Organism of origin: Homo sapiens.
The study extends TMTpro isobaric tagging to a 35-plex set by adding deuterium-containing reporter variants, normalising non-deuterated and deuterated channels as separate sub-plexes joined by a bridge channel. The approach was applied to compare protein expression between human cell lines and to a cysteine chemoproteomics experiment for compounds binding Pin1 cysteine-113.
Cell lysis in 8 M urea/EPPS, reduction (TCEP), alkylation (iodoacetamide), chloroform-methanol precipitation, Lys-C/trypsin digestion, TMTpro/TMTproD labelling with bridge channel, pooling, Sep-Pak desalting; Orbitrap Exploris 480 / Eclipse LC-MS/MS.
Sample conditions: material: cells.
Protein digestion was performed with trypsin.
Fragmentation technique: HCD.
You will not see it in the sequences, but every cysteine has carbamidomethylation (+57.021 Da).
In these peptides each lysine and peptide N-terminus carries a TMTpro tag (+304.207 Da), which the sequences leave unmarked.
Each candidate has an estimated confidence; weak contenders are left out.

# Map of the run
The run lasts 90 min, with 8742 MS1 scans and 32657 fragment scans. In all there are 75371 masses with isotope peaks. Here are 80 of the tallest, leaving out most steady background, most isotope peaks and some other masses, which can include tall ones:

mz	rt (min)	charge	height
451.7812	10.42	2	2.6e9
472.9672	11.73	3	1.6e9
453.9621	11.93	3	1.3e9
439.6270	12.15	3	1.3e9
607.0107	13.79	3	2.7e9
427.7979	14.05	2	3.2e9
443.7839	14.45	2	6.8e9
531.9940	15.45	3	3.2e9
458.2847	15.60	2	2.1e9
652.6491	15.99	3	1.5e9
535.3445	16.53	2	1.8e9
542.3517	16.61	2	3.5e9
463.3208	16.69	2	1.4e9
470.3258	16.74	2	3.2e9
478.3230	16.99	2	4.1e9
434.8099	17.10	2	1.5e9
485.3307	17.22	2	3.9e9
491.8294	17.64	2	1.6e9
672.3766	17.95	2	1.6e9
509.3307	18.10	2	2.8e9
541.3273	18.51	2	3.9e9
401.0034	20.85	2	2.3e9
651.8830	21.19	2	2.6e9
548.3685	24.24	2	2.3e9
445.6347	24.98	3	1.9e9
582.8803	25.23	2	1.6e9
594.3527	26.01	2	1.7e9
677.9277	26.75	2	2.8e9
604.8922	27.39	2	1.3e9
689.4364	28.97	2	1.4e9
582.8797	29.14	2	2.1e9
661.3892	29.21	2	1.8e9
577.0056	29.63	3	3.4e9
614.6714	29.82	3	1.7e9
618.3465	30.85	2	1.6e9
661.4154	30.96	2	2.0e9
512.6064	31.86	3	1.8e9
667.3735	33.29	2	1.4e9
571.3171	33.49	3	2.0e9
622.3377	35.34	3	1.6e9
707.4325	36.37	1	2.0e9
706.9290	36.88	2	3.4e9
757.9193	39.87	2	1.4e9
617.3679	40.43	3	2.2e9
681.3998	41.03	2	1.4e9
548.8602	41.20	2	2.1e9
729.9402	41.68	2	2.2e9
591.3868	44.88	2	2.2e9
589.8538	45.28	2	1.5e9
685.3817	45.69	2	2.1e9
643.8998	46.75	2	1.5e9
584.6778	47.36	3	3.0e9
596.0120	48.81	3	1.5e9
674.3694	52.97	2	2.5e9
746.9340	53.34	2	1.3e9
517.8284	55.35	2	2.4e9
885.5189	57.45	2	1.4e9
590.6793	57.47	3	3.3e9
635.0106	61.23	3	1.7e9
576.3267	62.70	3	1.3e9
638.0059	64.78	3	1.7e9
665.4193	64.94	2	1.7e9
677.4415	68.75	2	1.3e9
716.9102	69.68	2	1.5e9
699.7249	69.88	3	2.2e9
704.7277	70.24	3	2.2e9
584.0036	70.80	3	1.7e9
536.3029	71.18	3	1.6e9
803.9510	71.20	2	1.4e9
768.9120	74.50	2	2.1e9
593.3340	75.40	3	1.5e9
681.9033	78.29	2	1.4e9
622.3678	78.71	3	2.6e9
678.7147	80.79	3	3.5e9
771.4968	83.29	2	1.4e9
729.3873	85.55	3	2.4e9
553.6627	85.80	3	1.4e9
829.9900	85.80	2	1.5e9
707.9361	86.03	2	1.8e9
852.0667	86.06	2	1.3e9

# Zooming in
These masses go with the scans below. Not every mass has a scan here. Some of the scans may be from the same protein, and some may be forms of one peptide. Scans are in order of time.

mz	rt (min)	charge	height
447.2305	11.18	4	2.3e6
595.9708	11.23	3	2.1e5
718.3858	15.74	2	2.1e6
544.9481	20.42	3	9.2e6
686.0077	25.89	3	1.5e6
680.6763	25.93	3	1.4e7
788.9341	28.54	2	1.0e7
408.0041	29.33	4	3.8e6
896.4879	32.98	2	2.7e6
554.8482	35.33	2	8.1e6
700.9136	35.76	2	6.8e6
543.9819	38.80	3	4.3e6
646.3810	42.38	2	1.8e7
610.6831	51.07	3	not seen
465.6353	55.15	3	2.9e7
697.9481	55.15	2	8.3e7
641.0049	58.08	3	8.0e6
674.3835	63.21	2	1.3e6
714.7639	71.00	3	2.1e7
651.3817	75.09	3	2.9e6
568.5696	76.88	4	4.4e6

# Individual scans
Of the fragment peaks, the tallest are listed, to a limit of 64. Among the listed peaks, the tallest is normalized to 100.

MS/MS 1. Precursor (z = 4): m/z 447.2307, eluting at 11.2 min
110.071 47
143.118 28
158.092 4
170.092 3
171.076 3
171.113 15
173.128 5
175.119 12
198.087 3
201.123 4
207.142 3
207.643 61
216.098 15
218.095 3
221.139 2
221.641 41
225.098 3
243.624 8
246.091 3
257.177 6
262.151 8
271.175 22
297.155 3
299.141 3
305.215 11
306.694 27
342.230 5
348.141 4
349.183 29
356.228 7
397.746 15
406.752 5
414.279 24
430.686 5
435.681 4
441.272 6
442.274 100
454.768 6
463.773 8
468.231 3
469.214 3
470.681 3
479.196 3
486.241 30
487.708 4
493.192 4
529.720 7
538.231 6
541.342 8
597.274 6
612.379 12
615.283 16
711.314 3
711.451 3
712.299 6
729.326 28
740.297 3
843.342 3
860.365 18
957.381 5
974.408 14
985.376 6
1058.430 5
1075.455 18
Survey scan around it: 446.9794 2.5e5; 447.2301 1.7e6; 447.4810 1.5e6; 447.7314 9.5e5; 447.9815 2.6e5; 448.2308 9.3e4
Fragment annotation:
m/z 110.071: imm(H)
m/z 143.118: VA-28 internal
m/z 158.092: y1-17
m/z 171.113: VA internal
m/z 173.128: VT-28 internal
m/z 175.119: y1
m/z 198.087: TN-18 internal
m/z 201.123: VT internal
m/z 216.098: TN internal
m/z 218.095: NM-28 internal
m/z 221.641: b1^2+
m/z 225.098: HS internal
m/z 243.624: y4^2+
m/z 246.091: NM internal
m/z 262.151: y2
m/z 271.175: b2^2+
m/z 299.141: y5-18^2+
m/z 305.215: tag ion
m/z 306.694: b3^2+
m/z 349.183: y3
m/z 356.228: b4^2+
m/z 397.746: b5-18^2+
m/z 406.752: b5^2+
m/z 414.279: a1
m/z 430.686: y7^2+
m/z 442.274: b1
m/z 454.768: b6-18^2+
m/z 463.773: b6^2+
m/z 468.231: y4-18
m/z 469.214: y4-17
m/z 479.196: y8-17^2+
m/z 486.241: y4
m/z 487.708: y8^2+
m/z 529.720: y9-17^2+
m/z 538.231: y9^2+
m/z 541.342: b2
m/z 597.274: y5-18
m/z 612.379: b3
m/z 615.283: y5
m/z 711.314: y6-18
m/z 711.451: b4
m/z 712.299: y6-17
m/z 729.326: y6
m/z 843.342: y7-17
m/z 860.365: y7
m/z 957.381: y8-17
m/z 974.408: y8
m/z 1058.430: y9-17
m/z 1075.455: y9
Best candidate: HVAVTNMNEHSSR (very strong, 99%)

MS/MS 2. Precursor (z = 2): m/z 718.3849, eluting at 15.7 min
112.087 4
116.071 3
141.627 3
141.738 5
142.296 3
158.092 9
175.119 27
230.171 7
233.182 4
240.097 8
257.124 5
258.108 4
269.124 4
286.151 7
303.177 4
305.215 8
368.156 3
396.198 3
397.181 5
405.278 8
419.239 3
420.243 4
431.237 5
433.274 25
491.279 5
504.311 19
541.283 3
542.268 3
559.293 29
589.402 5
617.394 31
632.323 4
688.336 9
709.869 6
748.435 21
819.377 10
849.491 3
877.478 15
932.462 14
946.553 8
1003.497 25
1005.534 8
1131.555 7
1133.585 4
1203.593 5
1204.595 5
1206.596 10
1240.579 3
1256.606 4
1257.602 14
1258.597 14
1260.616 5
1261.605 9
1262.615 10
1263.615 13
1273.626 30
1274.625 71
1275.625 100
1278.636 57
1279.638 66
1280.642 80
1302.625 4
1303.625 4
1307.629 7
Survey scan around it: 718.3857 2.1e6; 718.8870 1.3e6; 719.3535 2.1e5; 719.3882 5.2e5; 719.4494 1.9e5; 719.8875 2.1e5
Fragment annotation:
m/z 112.087: imm(R-17)
m/z 158.092: y1-17
m/z 175.119: y1
m/z 286.151: y2-17
m/z 303.177: y2
m/z 305.215: tag ion
m/z 405.278: a1
m/z 431.237: y3
m/z 433.274: b1
m/z 504.311: b2
m/z 541.283: y4-18
m/z 542.268: y4-17
m/z 559.293: y4
m/z 589.402: a3
m/z 617.394: b3
m/z 688.336: y5
m/z 709.869: parent-17^2+
m/z 748.435: b4
m/z 819.377: y6
m/z 877.478: b5
m/z 932.462: y7
m/z 1003.497: y8
m/z 1005.534: b6
m/z 1133.585: b7
Best candidate: QALMEQQQR (very strong, 99%)

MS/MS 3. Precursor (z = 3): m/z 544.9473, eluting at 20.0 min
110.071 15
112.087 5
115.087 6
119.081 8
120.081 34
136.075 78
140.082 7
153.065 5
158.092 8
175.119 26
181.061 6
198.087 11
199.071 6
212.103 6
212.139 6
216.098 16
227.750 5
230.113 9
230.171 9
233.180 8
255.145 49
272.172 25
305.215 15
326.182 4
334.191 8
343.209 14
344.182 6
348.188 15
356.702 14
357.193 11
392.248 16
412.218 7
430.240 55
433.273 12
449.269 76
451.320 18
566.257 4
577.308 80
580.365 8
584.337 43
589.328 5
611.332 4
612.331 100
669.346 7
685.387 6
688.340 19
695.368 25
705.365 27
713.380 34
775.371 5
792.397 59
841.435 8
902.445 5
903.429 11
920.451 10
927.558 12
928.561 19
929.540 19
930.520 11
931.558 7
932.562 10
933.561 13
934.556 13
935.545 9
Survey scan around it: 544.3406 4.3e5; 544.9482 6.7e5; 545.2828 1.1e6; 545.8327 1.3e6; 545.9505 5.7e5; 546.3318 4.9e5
Fragment annotation:
m/z 112.087: imm(R-17)
m/z 120.081: imm(F)
m/z 136.075: imm(Y)
m/z 158.092: y1-17
m/z 175.119: y1
m/z 198.087: QS-18 internal
m/z 212.103: TQ-18 internal
m/z 216.098: QS internal
m/z 230.113: TQ internal
m/z 255.145: y2-17
m/z 272.172: y2
m/z 305.215: tag ion
m/z 326.182: y3-17
m/z 343.209: y3
m/z 344.182: y6-18^2+
m/z 392.248: b1
m/z 430.240: y4
m/z 449.269: b2
m/z 577.308: y5
m/z 584.337: a3
m/z 612.331: b3
m/z 685.387: a4
m/z 688.340: y6-17
m/z 695.368: b4-18
m/z 705.365: y6
m/z 713.380: b4
m/z 775.371: y7-17
m/z 792.397: y7
m/z 841.435: b5
m/z 902.445: y8-18
m/z 903.429: y8-17
m/z 920.451: y8
Best candidate: SGYTQSQFSAPR (very strong, 99%)

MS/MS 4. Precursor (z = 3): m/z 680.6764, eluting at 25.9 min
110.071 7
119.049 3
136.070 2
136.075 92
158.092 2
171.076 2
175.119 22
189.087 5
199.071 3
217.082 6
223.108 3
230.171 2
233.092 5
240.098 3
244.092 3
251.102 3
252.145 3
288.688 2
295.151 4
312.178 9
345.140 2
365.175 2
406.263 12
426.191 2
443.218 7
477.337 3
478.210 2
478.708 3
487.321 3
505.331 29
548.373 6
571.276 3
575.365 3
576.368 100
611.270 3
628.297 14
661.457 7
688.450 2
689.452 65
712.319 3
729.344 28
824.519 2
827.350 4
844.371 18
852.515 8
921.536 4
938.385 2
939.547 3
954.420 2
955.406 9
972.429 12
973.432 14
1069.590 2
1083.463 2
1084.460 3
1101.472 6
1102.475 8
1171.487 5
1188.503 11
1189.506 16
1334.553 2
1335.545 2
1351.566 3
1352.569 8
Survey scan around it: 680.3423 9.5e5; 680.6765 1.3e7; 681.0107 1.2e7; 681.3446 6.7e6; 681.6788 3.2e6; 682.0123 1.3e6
Fragment annotation:
m/z 110.071: imm(H)
m/z 136.075: imm(Y)
m/z 158.092: y1-17
m/z 175.119: y1
m/z 189.087: SE-28 internal
m/z 199.071: SE-18 internal
m/z 217.082: SE internal
m/z 223.108: YS-28 internal
m/z 233.092: YS-18 internal
m/z 244.092: QD internal
m/z 251.102: YS internal
m/z 295.151: y2-17
m/z 312.178: y2
m/z 345.140: SEQ internal
m/z 365.175: y6^2+
m/z 406.263: b1
m/z 426.191: y3-17
m/z 443.218: y3
m/z 477.337: a2
m/z 478.210: y8-17^2+
m/z 478.708: y8-17^2+ iso1
m/z 487.321: b2-18
m/z 505.331: b2
m/z 548.373: a3
m/z 571.276: y4
m/z 576.368: b3
m/z 611.270: y5-17
m/z 628.297: y5
m/z 661.457: a4
m/z 689.452: b4
m/z 712.319: y6-17
m/z 729.344: y6
m/z 824.519: a5
m/z 827.350: y7-17
m/z 844.371: y7
m/z 852.515: b5
m/z 921.536: b6-18
m/z 939.547: b6
m/z 954.420: y8-18
m/z 955.406: y8-17
m/z 972.429: y8
m/z 973.432: y8 iso1
m/z 1083.463: y9-18
m/z 1101.472: y9
m/z 1102.475: y9 iso1
m/z 1171.487: y10-17
m/z 1188.503: y10
m/z 1334.553: y11-17
m/z 1335.545: y11-17 iso1
m/z 1351.566: y11
Best candidate: TVAIYSEQDTGQMHR (very strong, 99%)

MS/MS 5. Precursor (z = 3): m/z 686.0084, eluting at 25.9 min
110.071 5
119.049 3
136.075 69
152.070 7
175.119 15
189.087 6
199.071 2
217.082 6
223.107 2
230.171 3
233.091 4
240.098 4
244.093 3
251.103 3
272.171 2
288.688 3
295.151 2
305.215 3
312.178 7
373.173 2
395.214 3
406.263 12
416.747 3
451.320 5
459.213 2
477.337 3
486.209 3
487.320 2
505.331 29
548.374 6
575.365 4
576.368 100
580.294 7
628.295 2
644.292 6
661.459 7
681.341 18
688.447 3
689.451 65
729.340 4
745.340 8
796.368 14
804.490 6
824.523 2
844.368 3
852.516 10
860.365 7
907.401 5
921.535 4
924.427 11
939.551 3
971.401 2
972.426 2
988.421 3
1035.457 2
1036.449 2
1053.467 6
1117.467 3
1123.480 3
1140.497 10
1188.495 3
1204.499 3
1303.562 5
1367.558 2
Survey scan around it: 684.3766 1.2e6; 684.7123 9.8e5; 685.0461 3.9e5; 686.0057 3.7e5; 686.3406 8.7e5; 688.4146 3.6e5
Compared with scan 4, this peptide measures about 16.00 Da heavier. Shared peaks include scan 4's b1, b2, b3, b4, b5, b6, y1 and y2. Moved by the same mass, divided by the ion's charge: that scan's y3 to 459.213, y5 to 644.292, y6 to 745.340, y6^2+ to 373.173, y7 to 860.365.
Fragment annotation:
m/z 110.071: imm(H)
m/z 136.075: imm(Y)
m/z 175.119: y1
m/z 189.087: SE-28 internal
m/z 199.071: SE-18 internal
m/z 217.082: SE internal
m/z 223.107: YS-28 internal
m/z 233.091: YS-18 internal
m/z 244.093: QD internal
m/z 251.103: YS internal
m/z 295.151: y2-17
m/z 305.215: tag ion
m/z 312.178: y2
m/z 373.173: y6^2+
m/z 395.214: y3-64
m/z 406.263: b1
m/z 459.213: y3
m/z 477.337: a2
m/z 486.209: y8-17^2+
m/z 487.320: b2-18
m/z 505.331: b2
m/z 548.374: a3
m/z 576.368: b3
m/z 580.294: y5-64
m/z 644.292: y5
m/z 661.459: a4
m/z 681.341: y6-64
m/z 689.451: b4
m/z 745.340: y6
m/z 796.368: y7-64
m/z 824.523: a5
m/z 852.516: b5
m/z 860.365: y7
m/z 921.535: b6-18
m/z 924.427: y8-64
m/z 939.551: b6
m/z 971.401: y8-17
m/z 988.421: y8
m/z 1053.467: y9-64
m/z 1117.467: y9
m/z 1140.497: y10-64
m/z 1204.499: y10
m/z 1303.562: y11-64
m/z 1367.558: y11
Best candidate: TVAIYSEQDTGQM(ox)HR (very strong, 99%)

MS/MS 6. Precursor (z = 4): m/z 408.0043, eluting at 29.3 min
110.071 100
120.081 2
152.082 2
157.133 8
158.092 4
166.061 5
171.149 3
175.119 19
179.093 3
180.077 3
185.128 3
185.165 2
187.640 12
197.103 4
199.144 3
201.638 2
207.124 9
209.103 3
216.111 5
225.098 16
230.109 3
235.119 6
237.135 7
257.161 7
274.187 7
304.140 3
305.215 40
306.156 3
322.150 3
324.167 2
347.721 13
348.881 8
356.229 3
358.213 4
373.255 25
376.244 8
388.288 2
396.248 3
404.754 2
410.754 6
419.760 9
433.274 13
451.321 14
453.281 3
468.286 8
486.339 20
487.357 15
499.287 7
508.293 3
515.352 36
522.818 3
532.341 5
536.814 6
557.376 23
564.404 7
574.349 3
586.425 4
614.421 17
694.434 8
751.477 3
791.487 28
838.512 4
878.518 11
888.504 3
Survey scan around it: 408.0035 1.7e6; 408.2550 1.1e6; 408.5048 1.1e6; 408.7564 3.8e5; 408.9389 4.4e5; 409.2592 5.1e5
Fragment annotation:
m/z 110.071: imm(H)
m/z 157.133: AI-28 internal
m/z 158.092: y1-17
m/z 171.149: VV-28 internal
m/z 175.119: y1
m/z 185.128: AI internal
m/z 197.103: HS-28 internal
m/z 199.144: VV internal
m/z 207.124: PH-28 internal
m/z 209.103: HA internal
m/z 225.098: HS internal
m/z 235.119: PH internal
m/z 237.135: VH internal
m/z 257.161: y2-17
m/z 274.187: y2
m/z 304.140: HSP-18 internal
m/z 305.215: tag ion
m/z 306.156: PHA internal
m/z 322.150: HSP internal
m/z 324.167: VHS internal
m/z 347.721: y6^2+
m/z 356.229: y3-17
m/z 358.213: b7^3+
m/z 373.255: y3
m/z 376.244: b4^2+
m/z 396.248: y7^2+
m/z 410.754: b5-18^2+
m/z 419.760: b5^2+
m/z 468.286: b6^2+
m/z 486.339: y4
m/z 487.357: a2
m/z 499.287: y9-18^2+
m/z 508.293: y9^2+
m/z 515.352: b2
m/z 536.814: b7^2+
m/z 557.376: y5
m/z 586.425: a3
m/z 614.421: b3
m/z 694.434: y6
m/z 751.477: b4
m/z 791.487: y7
m/z 838.512: b5
m/z 878.518: y8
Best candidate: PLVHSPHAIVVR (very strong, 99%)

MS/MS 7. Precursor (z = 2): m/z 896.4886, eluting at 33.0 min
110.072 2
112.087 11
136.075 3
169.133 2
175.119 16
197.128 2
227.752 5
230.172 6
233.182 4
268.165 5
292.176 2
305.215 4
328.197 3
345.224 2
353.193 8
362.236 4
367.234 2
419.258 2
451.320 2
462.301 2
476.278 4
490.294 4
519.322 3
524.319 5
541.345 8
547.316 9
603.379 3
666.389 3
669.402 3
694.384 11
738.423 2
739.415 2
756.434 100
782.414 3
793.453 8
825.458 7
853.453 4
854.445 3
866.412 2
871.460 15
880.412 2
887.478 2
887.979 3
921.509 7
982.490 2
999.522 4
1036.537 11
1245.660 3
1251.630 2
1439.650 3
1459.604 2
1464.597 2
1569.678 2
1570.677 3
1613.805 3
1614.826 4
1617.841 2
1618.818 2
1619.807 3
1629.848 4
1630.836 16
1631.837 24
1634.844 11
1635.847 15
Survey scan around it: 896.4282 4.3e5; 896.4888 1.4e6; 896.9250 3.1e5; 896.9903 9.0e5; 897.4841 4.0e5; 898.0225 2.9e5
Fragment annotation:
m/z 112.087: imm(R-17)
m/z 169.133: PV-28 internal
m/z 175.119: y1
m/z 197.128: PV internal
m/z 268.165: PVA internal
m/z 305.215: tag ion
m/z 328.197: y3-17
m/z 345.224: y3
m/z 362.236: b1
m/z 367.234: PVAV internal
m/z 419.258: b2
m/z 476.278: b3
m/z 519.322: a4
m/z 524.319: y5-17
m/z 541.345: y5
m/z 547.316: b4
m/z 666.389: a5
m/z 669.402: y6
m/z 694.384: b5
m/z 738.423: y7-18
m/z 739.415: y7-17
m/z 756.434: y7
m/z 793.453: b6
m/z 853.453: y8-18
m/z 854.445: y8-17
m/z 871.460: y8
m/z 887.478: parent-18^2+
m/z 887.979: parent-17^2+
m/z 921.509: b7
m/z 982.490: y9-17
m/z 999.522: y9
m/z 1036.537: b8
m/z 1245.660: y11
m/z 1251.630: b10
m/z 1617.841: b14
Best candidate: GGGAFVQN(deam)SQPVAVR (very strong, 99%)

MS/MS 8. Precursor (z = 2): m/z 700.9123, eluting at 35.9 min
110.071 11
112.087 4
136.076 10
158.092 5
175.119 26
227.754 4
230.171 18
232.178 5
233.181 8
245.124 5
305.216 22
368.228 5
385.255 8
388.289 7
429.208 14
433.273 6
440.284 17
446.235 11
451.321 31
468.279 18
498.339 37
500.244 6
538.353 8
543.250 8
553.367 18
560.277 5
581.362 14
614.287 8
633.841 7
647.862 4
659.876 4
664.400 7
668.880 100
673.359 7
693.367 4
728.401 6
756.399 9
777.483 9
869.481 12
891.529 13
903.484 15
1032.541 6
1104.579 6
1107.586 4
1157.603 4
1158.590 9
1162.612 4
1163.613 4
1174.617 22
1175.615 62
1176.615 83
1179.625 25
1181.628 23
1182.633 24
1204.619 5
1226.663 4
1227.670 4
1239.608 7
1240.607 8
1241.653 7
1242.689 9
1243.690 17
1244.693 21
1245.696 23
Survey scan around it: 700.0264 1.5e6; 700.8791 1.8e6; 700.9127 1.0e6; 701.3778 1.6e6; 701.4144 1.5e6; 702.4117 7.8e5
Fragment annotation:
m/z 112.087: imm(R-17)
m/z 158.092: y1-17
m/z 175.119: y1
m/z 305.216: tag ion
m/z 368.228: y3-17
m/z 385.255: y3
m/z 433.273: b1
m/z 498.339: y4
m/z 903.484: b5
Best candidate: QQQVDIPLR (strong, 90%)

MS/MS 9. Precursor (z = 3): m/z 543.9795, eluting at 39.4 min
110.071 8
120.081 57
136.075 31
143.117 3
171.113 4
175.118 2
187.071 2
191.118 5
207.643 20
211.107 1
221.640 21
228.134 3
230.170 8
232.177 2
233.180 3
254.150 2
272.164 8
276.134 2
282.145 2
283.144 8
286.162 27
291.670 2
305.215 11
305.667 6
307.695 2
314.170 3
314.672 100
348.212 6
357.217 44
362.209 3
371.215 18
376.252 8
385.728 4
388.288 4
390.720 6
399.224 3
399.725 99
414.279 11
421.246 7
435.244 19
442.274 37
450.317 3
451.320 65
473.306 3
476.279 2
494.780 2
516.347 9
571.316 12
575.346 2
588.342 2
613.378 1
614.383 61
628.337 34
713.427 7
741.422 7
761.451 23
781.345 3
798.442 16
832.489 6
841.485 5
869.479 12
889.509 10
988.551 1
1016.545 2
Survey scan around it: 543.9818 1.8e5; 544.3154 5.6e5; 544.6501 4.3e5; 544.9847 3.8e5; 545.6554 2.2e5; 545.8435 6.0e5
Fragment annotation:
m/z 110.071: imm(H)
m/z 120.081: imm(F)
m/z 136.075: imm(Y)
m/z 143.117: GL-28 internal
m/z 171.113: GL internal
m/z 187.071: EG internal
m/z 221.640: b1^2+
m/z 228.134: GLG internal
m/z 276.134: GAF internal
m/z 286.162: b2^2+
m/z 305.215: tag ion
m/z 305.667: b3-18^2+
m/z 307.695: y2^2+
m/z 314.672: b3^2+
m/z 362.209: b4-18^2+
m/z 371.215: b4^2+
m/z 390.720: b5-18^2+
m/z 399.725: b5^2+
m/z 414.279: a1
m/z 435.244: b6^2+
m/z 442.274: b1
m/z 451.320: y1
m/z 571.316: b2
m/z 614.383: y2
m/z 628.337: b3
m/z 713.427: a4
m/z 741.422: b4
m/z 761.451: y3
m/z 798.442: b5
m/z 832.489: y4
m/z 841.485: a6
m/z 869.479: b6
m/z 889.509: y5
m/z 988.551: a7
m/z 1016.545: b7
Best candidate: HEGLGAFYK (very strong, 99%)

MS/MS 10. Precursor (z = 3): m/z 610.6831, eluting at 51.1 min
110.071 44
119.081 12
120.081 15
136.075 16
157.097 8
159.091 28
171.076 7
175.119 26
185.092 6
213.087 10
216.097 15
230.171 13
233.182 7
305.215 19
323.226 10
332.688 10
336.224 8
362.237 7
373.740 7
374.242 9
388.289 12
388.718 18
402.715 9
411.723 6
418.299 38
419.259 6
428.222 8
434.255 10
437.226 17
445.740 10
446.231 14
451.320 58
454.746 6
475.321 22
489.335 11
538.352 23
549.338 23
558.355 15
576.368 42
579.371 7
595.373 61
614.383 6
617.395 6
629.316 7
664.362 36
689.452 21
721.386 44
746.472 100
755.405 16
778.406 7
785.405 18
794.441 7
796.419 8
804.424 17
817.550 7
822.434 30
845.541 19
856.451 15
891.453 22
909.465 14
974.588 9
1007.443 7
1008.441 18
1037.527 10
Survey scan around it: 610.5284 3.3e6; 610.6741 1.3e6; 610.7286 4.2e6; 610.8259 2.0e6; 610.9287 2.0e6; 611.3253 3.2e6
Fragment annotation:
m/z 305.215: tag ion
m/z 362.237: b1
m/z 451.320: y1
m/z 475.321: b2
m/z 538.352: y2
m/z 558.355: b3-18
m/z 576.368: b3
m/z 595.373: y3
m/z 689.452: b4
m/z 746.472: b5
m/z 755.405: y4
m/z 817.550: a6
m/z 845.541: b6
m/z 856.451: y5
m/z 974.588: b7
Best candidate: GLTLGVETCGSK (very strong, 99%)

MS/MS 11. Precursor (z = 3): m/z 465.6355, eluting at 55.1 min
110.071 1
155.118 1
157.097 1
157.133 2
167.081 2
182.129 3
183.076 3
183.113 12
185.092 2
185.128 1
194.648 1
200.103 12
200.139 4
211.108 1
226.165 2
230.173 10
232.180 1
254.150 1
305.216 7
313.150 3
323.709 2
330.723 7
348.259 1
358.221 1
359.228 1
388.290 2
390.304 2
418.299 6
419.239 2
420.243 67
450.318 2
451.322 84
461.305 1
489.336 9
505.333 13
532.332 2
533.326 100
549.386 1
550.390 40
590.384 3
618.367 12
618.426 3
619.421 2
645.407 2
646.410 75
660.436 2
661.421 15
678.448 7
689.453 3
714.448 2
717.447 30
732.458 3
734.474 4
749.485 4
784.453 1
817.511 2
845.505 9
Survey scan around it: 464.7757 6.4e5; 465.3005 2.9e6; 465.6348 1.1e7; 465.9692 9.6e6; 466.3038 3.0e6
Fragment annotation:
m/z 157.133: LA-28 internal
m/z 185.128: LA internal
m/z 200.103: AQ internal
m/z 226.165: y1^2+
m/z 305.216: tag ion
m/z 420.243: b1
m/z 451.322: y1
m/z 505.333: a2
m/z 533.326: b2
m/z 550.390: y2
m/z 646.410: b3
m/z 660.436: y3-18
m/z 661.421: y3-17
m/z 678.448: y3
m/z 689.453: a4
m/z 717.447: b4
m/z 732.458: y4-17
m/z 749.485: y4
m/z 817.511: a5
m/z 845.505: b5
Best candidate: DILAQVK (very strong, 99%)

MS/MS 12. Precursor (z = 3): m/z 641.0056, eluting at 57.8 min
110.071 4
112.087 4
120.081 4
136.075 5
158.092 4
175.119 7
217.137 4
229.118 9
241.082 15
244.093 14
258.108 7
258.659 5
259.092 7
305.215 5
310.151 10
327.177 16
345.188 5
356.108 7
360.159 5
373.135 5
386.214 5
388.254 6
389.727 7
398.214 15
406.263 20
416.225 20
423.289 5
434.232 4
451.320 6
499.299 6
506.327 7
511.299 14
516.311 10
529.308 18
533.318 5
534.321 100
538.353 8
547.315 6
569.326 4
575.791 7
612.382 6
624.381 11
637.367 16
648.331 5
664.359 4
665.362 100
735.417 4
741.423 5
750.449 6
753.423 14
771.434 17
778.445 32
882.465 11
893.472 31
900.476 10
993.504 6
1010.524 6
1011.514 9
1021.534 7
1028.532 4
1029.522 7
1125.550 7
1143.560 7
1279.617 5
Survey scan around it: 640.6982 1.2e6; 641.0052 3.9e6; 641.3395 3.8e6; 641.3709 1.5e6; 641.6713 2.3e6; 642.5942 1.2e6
Fragment annotation: no assignments
Best candidate: no peptide assigned

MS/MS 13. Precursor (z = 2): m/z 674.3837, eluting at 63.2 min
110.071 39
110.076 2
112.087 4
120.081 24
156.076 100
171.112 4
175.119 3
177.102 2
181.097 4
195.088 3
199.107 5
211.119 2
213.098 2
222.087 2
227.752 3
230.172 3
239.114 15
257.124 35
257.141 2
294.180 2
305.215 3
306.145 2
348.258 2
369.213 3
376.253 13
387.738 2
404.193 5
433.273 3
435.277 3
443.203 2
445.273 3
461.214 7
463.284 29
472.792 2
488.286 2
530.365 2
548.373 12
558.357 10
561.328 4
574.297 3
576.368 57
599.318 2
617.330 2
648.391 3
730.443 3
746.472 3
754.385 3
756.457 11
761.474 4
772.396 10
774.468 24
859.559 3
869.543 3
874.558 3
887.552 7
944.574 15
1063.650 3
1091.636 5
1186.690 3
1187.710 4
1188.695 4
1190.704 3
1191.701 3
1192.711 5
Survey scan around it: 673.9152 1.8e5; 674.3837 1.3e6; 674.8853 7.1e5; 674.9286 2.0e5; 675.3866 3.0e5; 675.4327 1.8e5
Fragment annotation:
m/z 110.071: imm(H)
m/z 120.081: imm(F)
m/z 156.076: y1
m/z 171.112: LG internal
m/z 181.097: PT-18 internal
m/z 199.107: PT internal
m/z 239.114: y2-18
m/z 257.124: y2
m/z 305.215: tag ion
m/z 306.145: GFT internal
m/z 348.258: a1
m/z 369.213: PTLG internal
m/z 376.253: b1
m/z 404.193: y3
m/z 443.203: y4-18
m/z 445.273: b2-18
m/z 461.214: y4
m/z 463.284: b2
m/z 548.373: a3
m/z 558.357: b3-18
m/z 574.297: y5
m/z 576.368: b3
m/z 617.330: PTLGFT internal
m/z 746.472: a5
m/z 754.385: y7-18
m/z 756.457: b5-18
m/z 772.396: y7
m/z 774.468: b5
m/z 859.559: a6
m/z 869.543: b6-18
m/z 887.552: b6
m/z 944.574: b7
m/z 1063.650: a8
m/z 1091.636: b8
Best candidate: ASLPTLGFTH (very strong, 99%)

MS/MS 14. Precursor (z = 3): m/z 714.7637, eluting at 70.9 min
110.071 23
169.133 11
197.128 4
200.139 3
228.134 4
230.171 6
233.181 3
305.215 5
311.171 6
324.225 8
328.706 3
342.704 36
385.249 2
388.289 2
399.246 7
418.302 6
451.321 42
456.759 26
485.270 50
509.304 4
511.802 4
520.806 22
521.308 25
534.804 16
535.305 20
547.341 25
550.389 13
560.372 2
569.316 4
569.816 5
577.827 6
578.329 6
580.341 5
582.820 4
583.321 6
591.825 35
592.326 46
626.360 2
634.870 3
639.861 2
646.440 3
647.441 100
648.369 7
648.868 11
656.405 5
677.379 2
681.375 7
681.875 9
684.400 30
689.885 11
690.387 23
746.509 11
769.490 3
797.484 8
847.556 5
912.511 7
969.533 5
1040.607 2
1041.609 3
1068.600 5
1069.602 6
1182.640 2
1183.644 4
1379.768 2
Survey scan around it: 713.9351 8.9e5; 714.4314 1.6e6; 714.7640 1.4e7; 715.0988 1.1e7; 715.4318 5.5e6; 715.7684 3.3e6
Fragment annotation:
m/z 110.071: imm(H)
m/z 169.133: VP-28 internal
m/z 197.128: VP internal
m/z 200.139: NL-28 internal
m/z 228.134: NL internal
m/z 305.215: tag ion
m/z 324.225: y3^2+
m/z 342.704: b3^2+
m/z 399.246: b4^2+
m/z 418.302: b1
m/z 451.321: y1
m/z 456.759: b5^2+
m/z 485.270: b6^2+
m/z 534.804: b7^2+
m/z 535.305: b7^2+ iso1
m/z 547.341: b2
m/z 550.389: y2
m/z 582.820: b8-18^2+
m/z 591.825: b8^2+
m/z 592.326: b8^2+ iso1
m/z 647.441: y3
m/z 648.369: b9^2+
m/z 656.405: a3
m/z 684.400: b3
m/z 689.885: b10-18^2+
m/z 746.509: y4
m/z 769.490: a4
m/z 797.484: b4
m/z 847.556: y5
m/z 912.511: b5
m/z 969.533: b6
m/z 1040.607: a7
m/z 1041.609: a7 iso1
m/z 1068.600: b7
m/z 1069.602: b7 iso1
m/z 1182.640: b8
Best candidate: LEHIDGVNLTVPVK (very strong, 99%)

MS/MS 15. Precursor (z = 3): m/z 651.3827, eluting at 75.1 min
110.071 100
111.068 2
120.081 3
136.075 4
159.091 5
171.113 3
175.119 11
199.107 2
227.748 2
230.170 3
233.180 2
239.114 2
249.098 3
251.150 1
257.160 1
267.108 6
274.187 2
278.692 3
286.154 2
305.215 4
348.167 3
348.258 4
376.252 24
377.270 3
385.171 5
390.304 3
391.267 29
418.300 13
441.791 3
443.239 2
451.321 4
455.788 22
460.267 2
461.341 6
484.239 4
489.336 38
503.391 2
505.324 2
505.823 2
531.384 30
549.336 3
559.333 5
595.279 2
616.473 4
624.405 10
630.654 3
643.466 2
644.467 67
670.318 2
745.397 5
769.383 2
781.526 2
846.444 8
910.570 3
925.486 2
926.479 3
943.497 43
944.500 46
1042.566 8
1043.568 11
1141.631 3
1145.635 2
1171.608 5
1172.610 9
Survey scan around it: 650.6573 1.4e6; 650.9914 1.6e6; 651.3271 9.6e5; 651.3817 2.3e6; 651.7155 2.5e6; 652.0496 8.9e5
Fragment annotation:
m/z 110.071: imm(H)
m/z 159.091: imm(W)
m/z 171.113: PT-28 internal
m/z 175.119: y1
m/z 199.107: PT internal
m/z 239.114: HE-28 internal
m/z 249.098: HE-18 internal
m/z 251.150: LH internal
m/z 257.160: y2-17
m/z 267.108: HE internal
m/z 274.187: y2
m/z 286.154: VW internal
m/z 305.215: tag ion
m/z 385.171: PTGE internal
m/z 390.304: a1
m/z 391.267: b4^2+
m/z 418.300: b1
m/z 443.239: y3-17
m/z 455.788: b5^2+
m/z 460.267: y3
m/z 484.239: PTGEV internal
m/z 503.391: a2
m/z 505.324: b6^2+
m/z 531.384: b2
m/z 559.333: y4
m/z 616.473: a3
m/z 644.467: b3
m/z 670.318: PTGEVW internal
m/z 745.397: y6
m/z 781.526: b4
m/z 846.444: y7
m/z 910.570: b5
m/z 925.486: y8-18
m/z 926.479: y8-17
m/z 943.497: y8
m/z 944.500: y8 iso1
m/z 1042.566: y9
m/z 1171.608: y10
Best candidate: LLLHEVPTGEVWVR (very strong, 99%)

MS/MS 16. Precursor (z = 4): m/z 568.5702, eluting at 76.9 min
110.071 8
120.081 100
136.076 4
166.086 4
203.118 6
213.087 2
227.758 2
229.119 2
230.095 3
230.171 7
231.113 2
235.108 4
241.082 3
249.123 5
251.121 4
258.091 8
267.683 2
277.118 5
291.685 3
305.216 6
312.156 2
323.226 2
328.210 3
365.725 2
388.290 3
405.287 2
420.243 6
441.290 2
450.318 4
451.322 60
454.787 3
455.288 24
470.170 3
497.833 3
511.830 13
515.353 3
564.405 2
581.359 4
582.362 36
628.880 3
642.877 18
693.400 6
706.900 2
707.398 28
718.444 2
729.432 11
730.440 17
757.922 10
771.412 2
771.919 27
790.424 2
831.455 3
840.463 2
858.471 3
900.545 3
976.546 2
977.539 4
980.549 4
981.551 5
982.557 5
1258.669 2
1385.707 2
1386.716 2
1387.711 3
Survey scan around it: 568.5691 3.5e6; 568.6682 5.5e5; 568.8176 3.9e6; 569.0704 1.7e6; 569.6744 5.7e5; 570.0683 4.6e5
Fragment annotation:
m/z 120.081: imm(F)
m/z 229.119: LD internal
m/z 249.123: FE-28 internal
m/z 277.118: FE internal
m/z 291.685: y2^2+
m/z 305.216: tag ion
m/z 420.243: b1
m/z 451.322: y1
m/z 455.288: b3^2+
m/z 511.830: b4^2+
m/z 582.362: y2
m/z 642.877: b6^2+
m/z 707.398: b7^2+
m/z 718.444: GKLD internal
m/z 729.432: y3
m/z 771.919: b8^2+
m/z 840.463: y4-18
m/z 858.471: y4
Best candidate: DGKLDFEEFMK (very strong, 99%)

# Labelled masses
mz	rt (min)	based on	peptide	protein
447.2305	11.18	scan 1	HVAVTNMNEHSSR	KIF5B (or a close relative)
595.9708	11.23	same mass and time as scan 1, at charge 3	HVAVTNMNEHSSR	KIF5B (or a close relative)
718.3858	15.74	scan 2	QALMEQQQR	ITSN2
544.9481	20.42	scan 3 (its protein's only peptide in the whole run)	SGYTQSQFSAPR	CAPRIN1 (rests on one peptide)
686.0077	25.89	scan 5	TVAIYSEQDTGQM(ox)HR	PC
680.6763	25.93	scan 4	TVAIYSEQDTGQMHR	PC
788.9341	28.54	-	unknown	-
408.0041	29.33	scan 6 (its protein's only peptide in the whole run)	PLVHSPHAIVVR	WDR26 (rests on one peptide)
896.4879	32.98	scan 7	GGGAFVQN(deam)SQPVAVR	KIF5B
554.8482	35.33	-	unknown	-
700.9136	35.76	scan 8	QQQVDIPLR	IGF2BP1
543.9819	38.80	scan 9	HEGLGAFYK	SLC25A24
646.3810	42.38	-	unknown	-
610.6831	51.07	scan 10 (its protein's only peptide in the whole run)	GLTLGVETCGSK	MTNAP1 (rests on one peptide)
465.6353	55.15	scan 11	DILAQVK	IGF2BP1 (or a close relative)
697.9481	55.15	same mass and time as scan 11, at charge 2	DILAQVK	IGF2BP1 (or a close relative)
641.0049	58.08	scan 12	unknown	-
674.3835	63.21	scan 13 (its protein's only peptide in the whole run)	ASLPTLGFTH	ADSL (rests on one peptide)
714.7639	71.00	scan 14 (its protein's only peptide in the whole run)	LEHIDGVNLTVPVK	RPUSD3 (rests on one peptide)
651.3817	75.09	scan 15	LLLHEVPTGEVWVR	ITSN2
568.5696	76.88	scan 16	DGKLDFEEFMK	SLC25A24

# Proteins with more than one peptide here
- Scans 1 and 7: 2 peptides of Kinesin-1 heavy chain (KIF5B, P33176). These scans cover residues 191-203 and 942-956 of its 963 residues. 1 of the peptides could also come from a close relative.
- Scans 2 and 15: 2 peptides of Intersectin-2 (ITSN2, Q9NZM3). These scans cover residues 383-391 and 1672-1685 of its 1697 residues.
- Scans 8 and 11: 2 peptides of Insulin-like growth factor 2 mRNA-binding protein 1 (IGF2BP1, Q9NZI8). These scans cover residues 191-199 and 555-561 of its 577 residues. 1 of the peptides could also come from a close relative.
- Scans 9 and 16: 2 peptides of Mitochondrial adenyl nucleotide antiporter SLC25A24 (SLC25A24, Q6NUK1). These scans cover residues 72-82 and 337-345 of its 477 residues.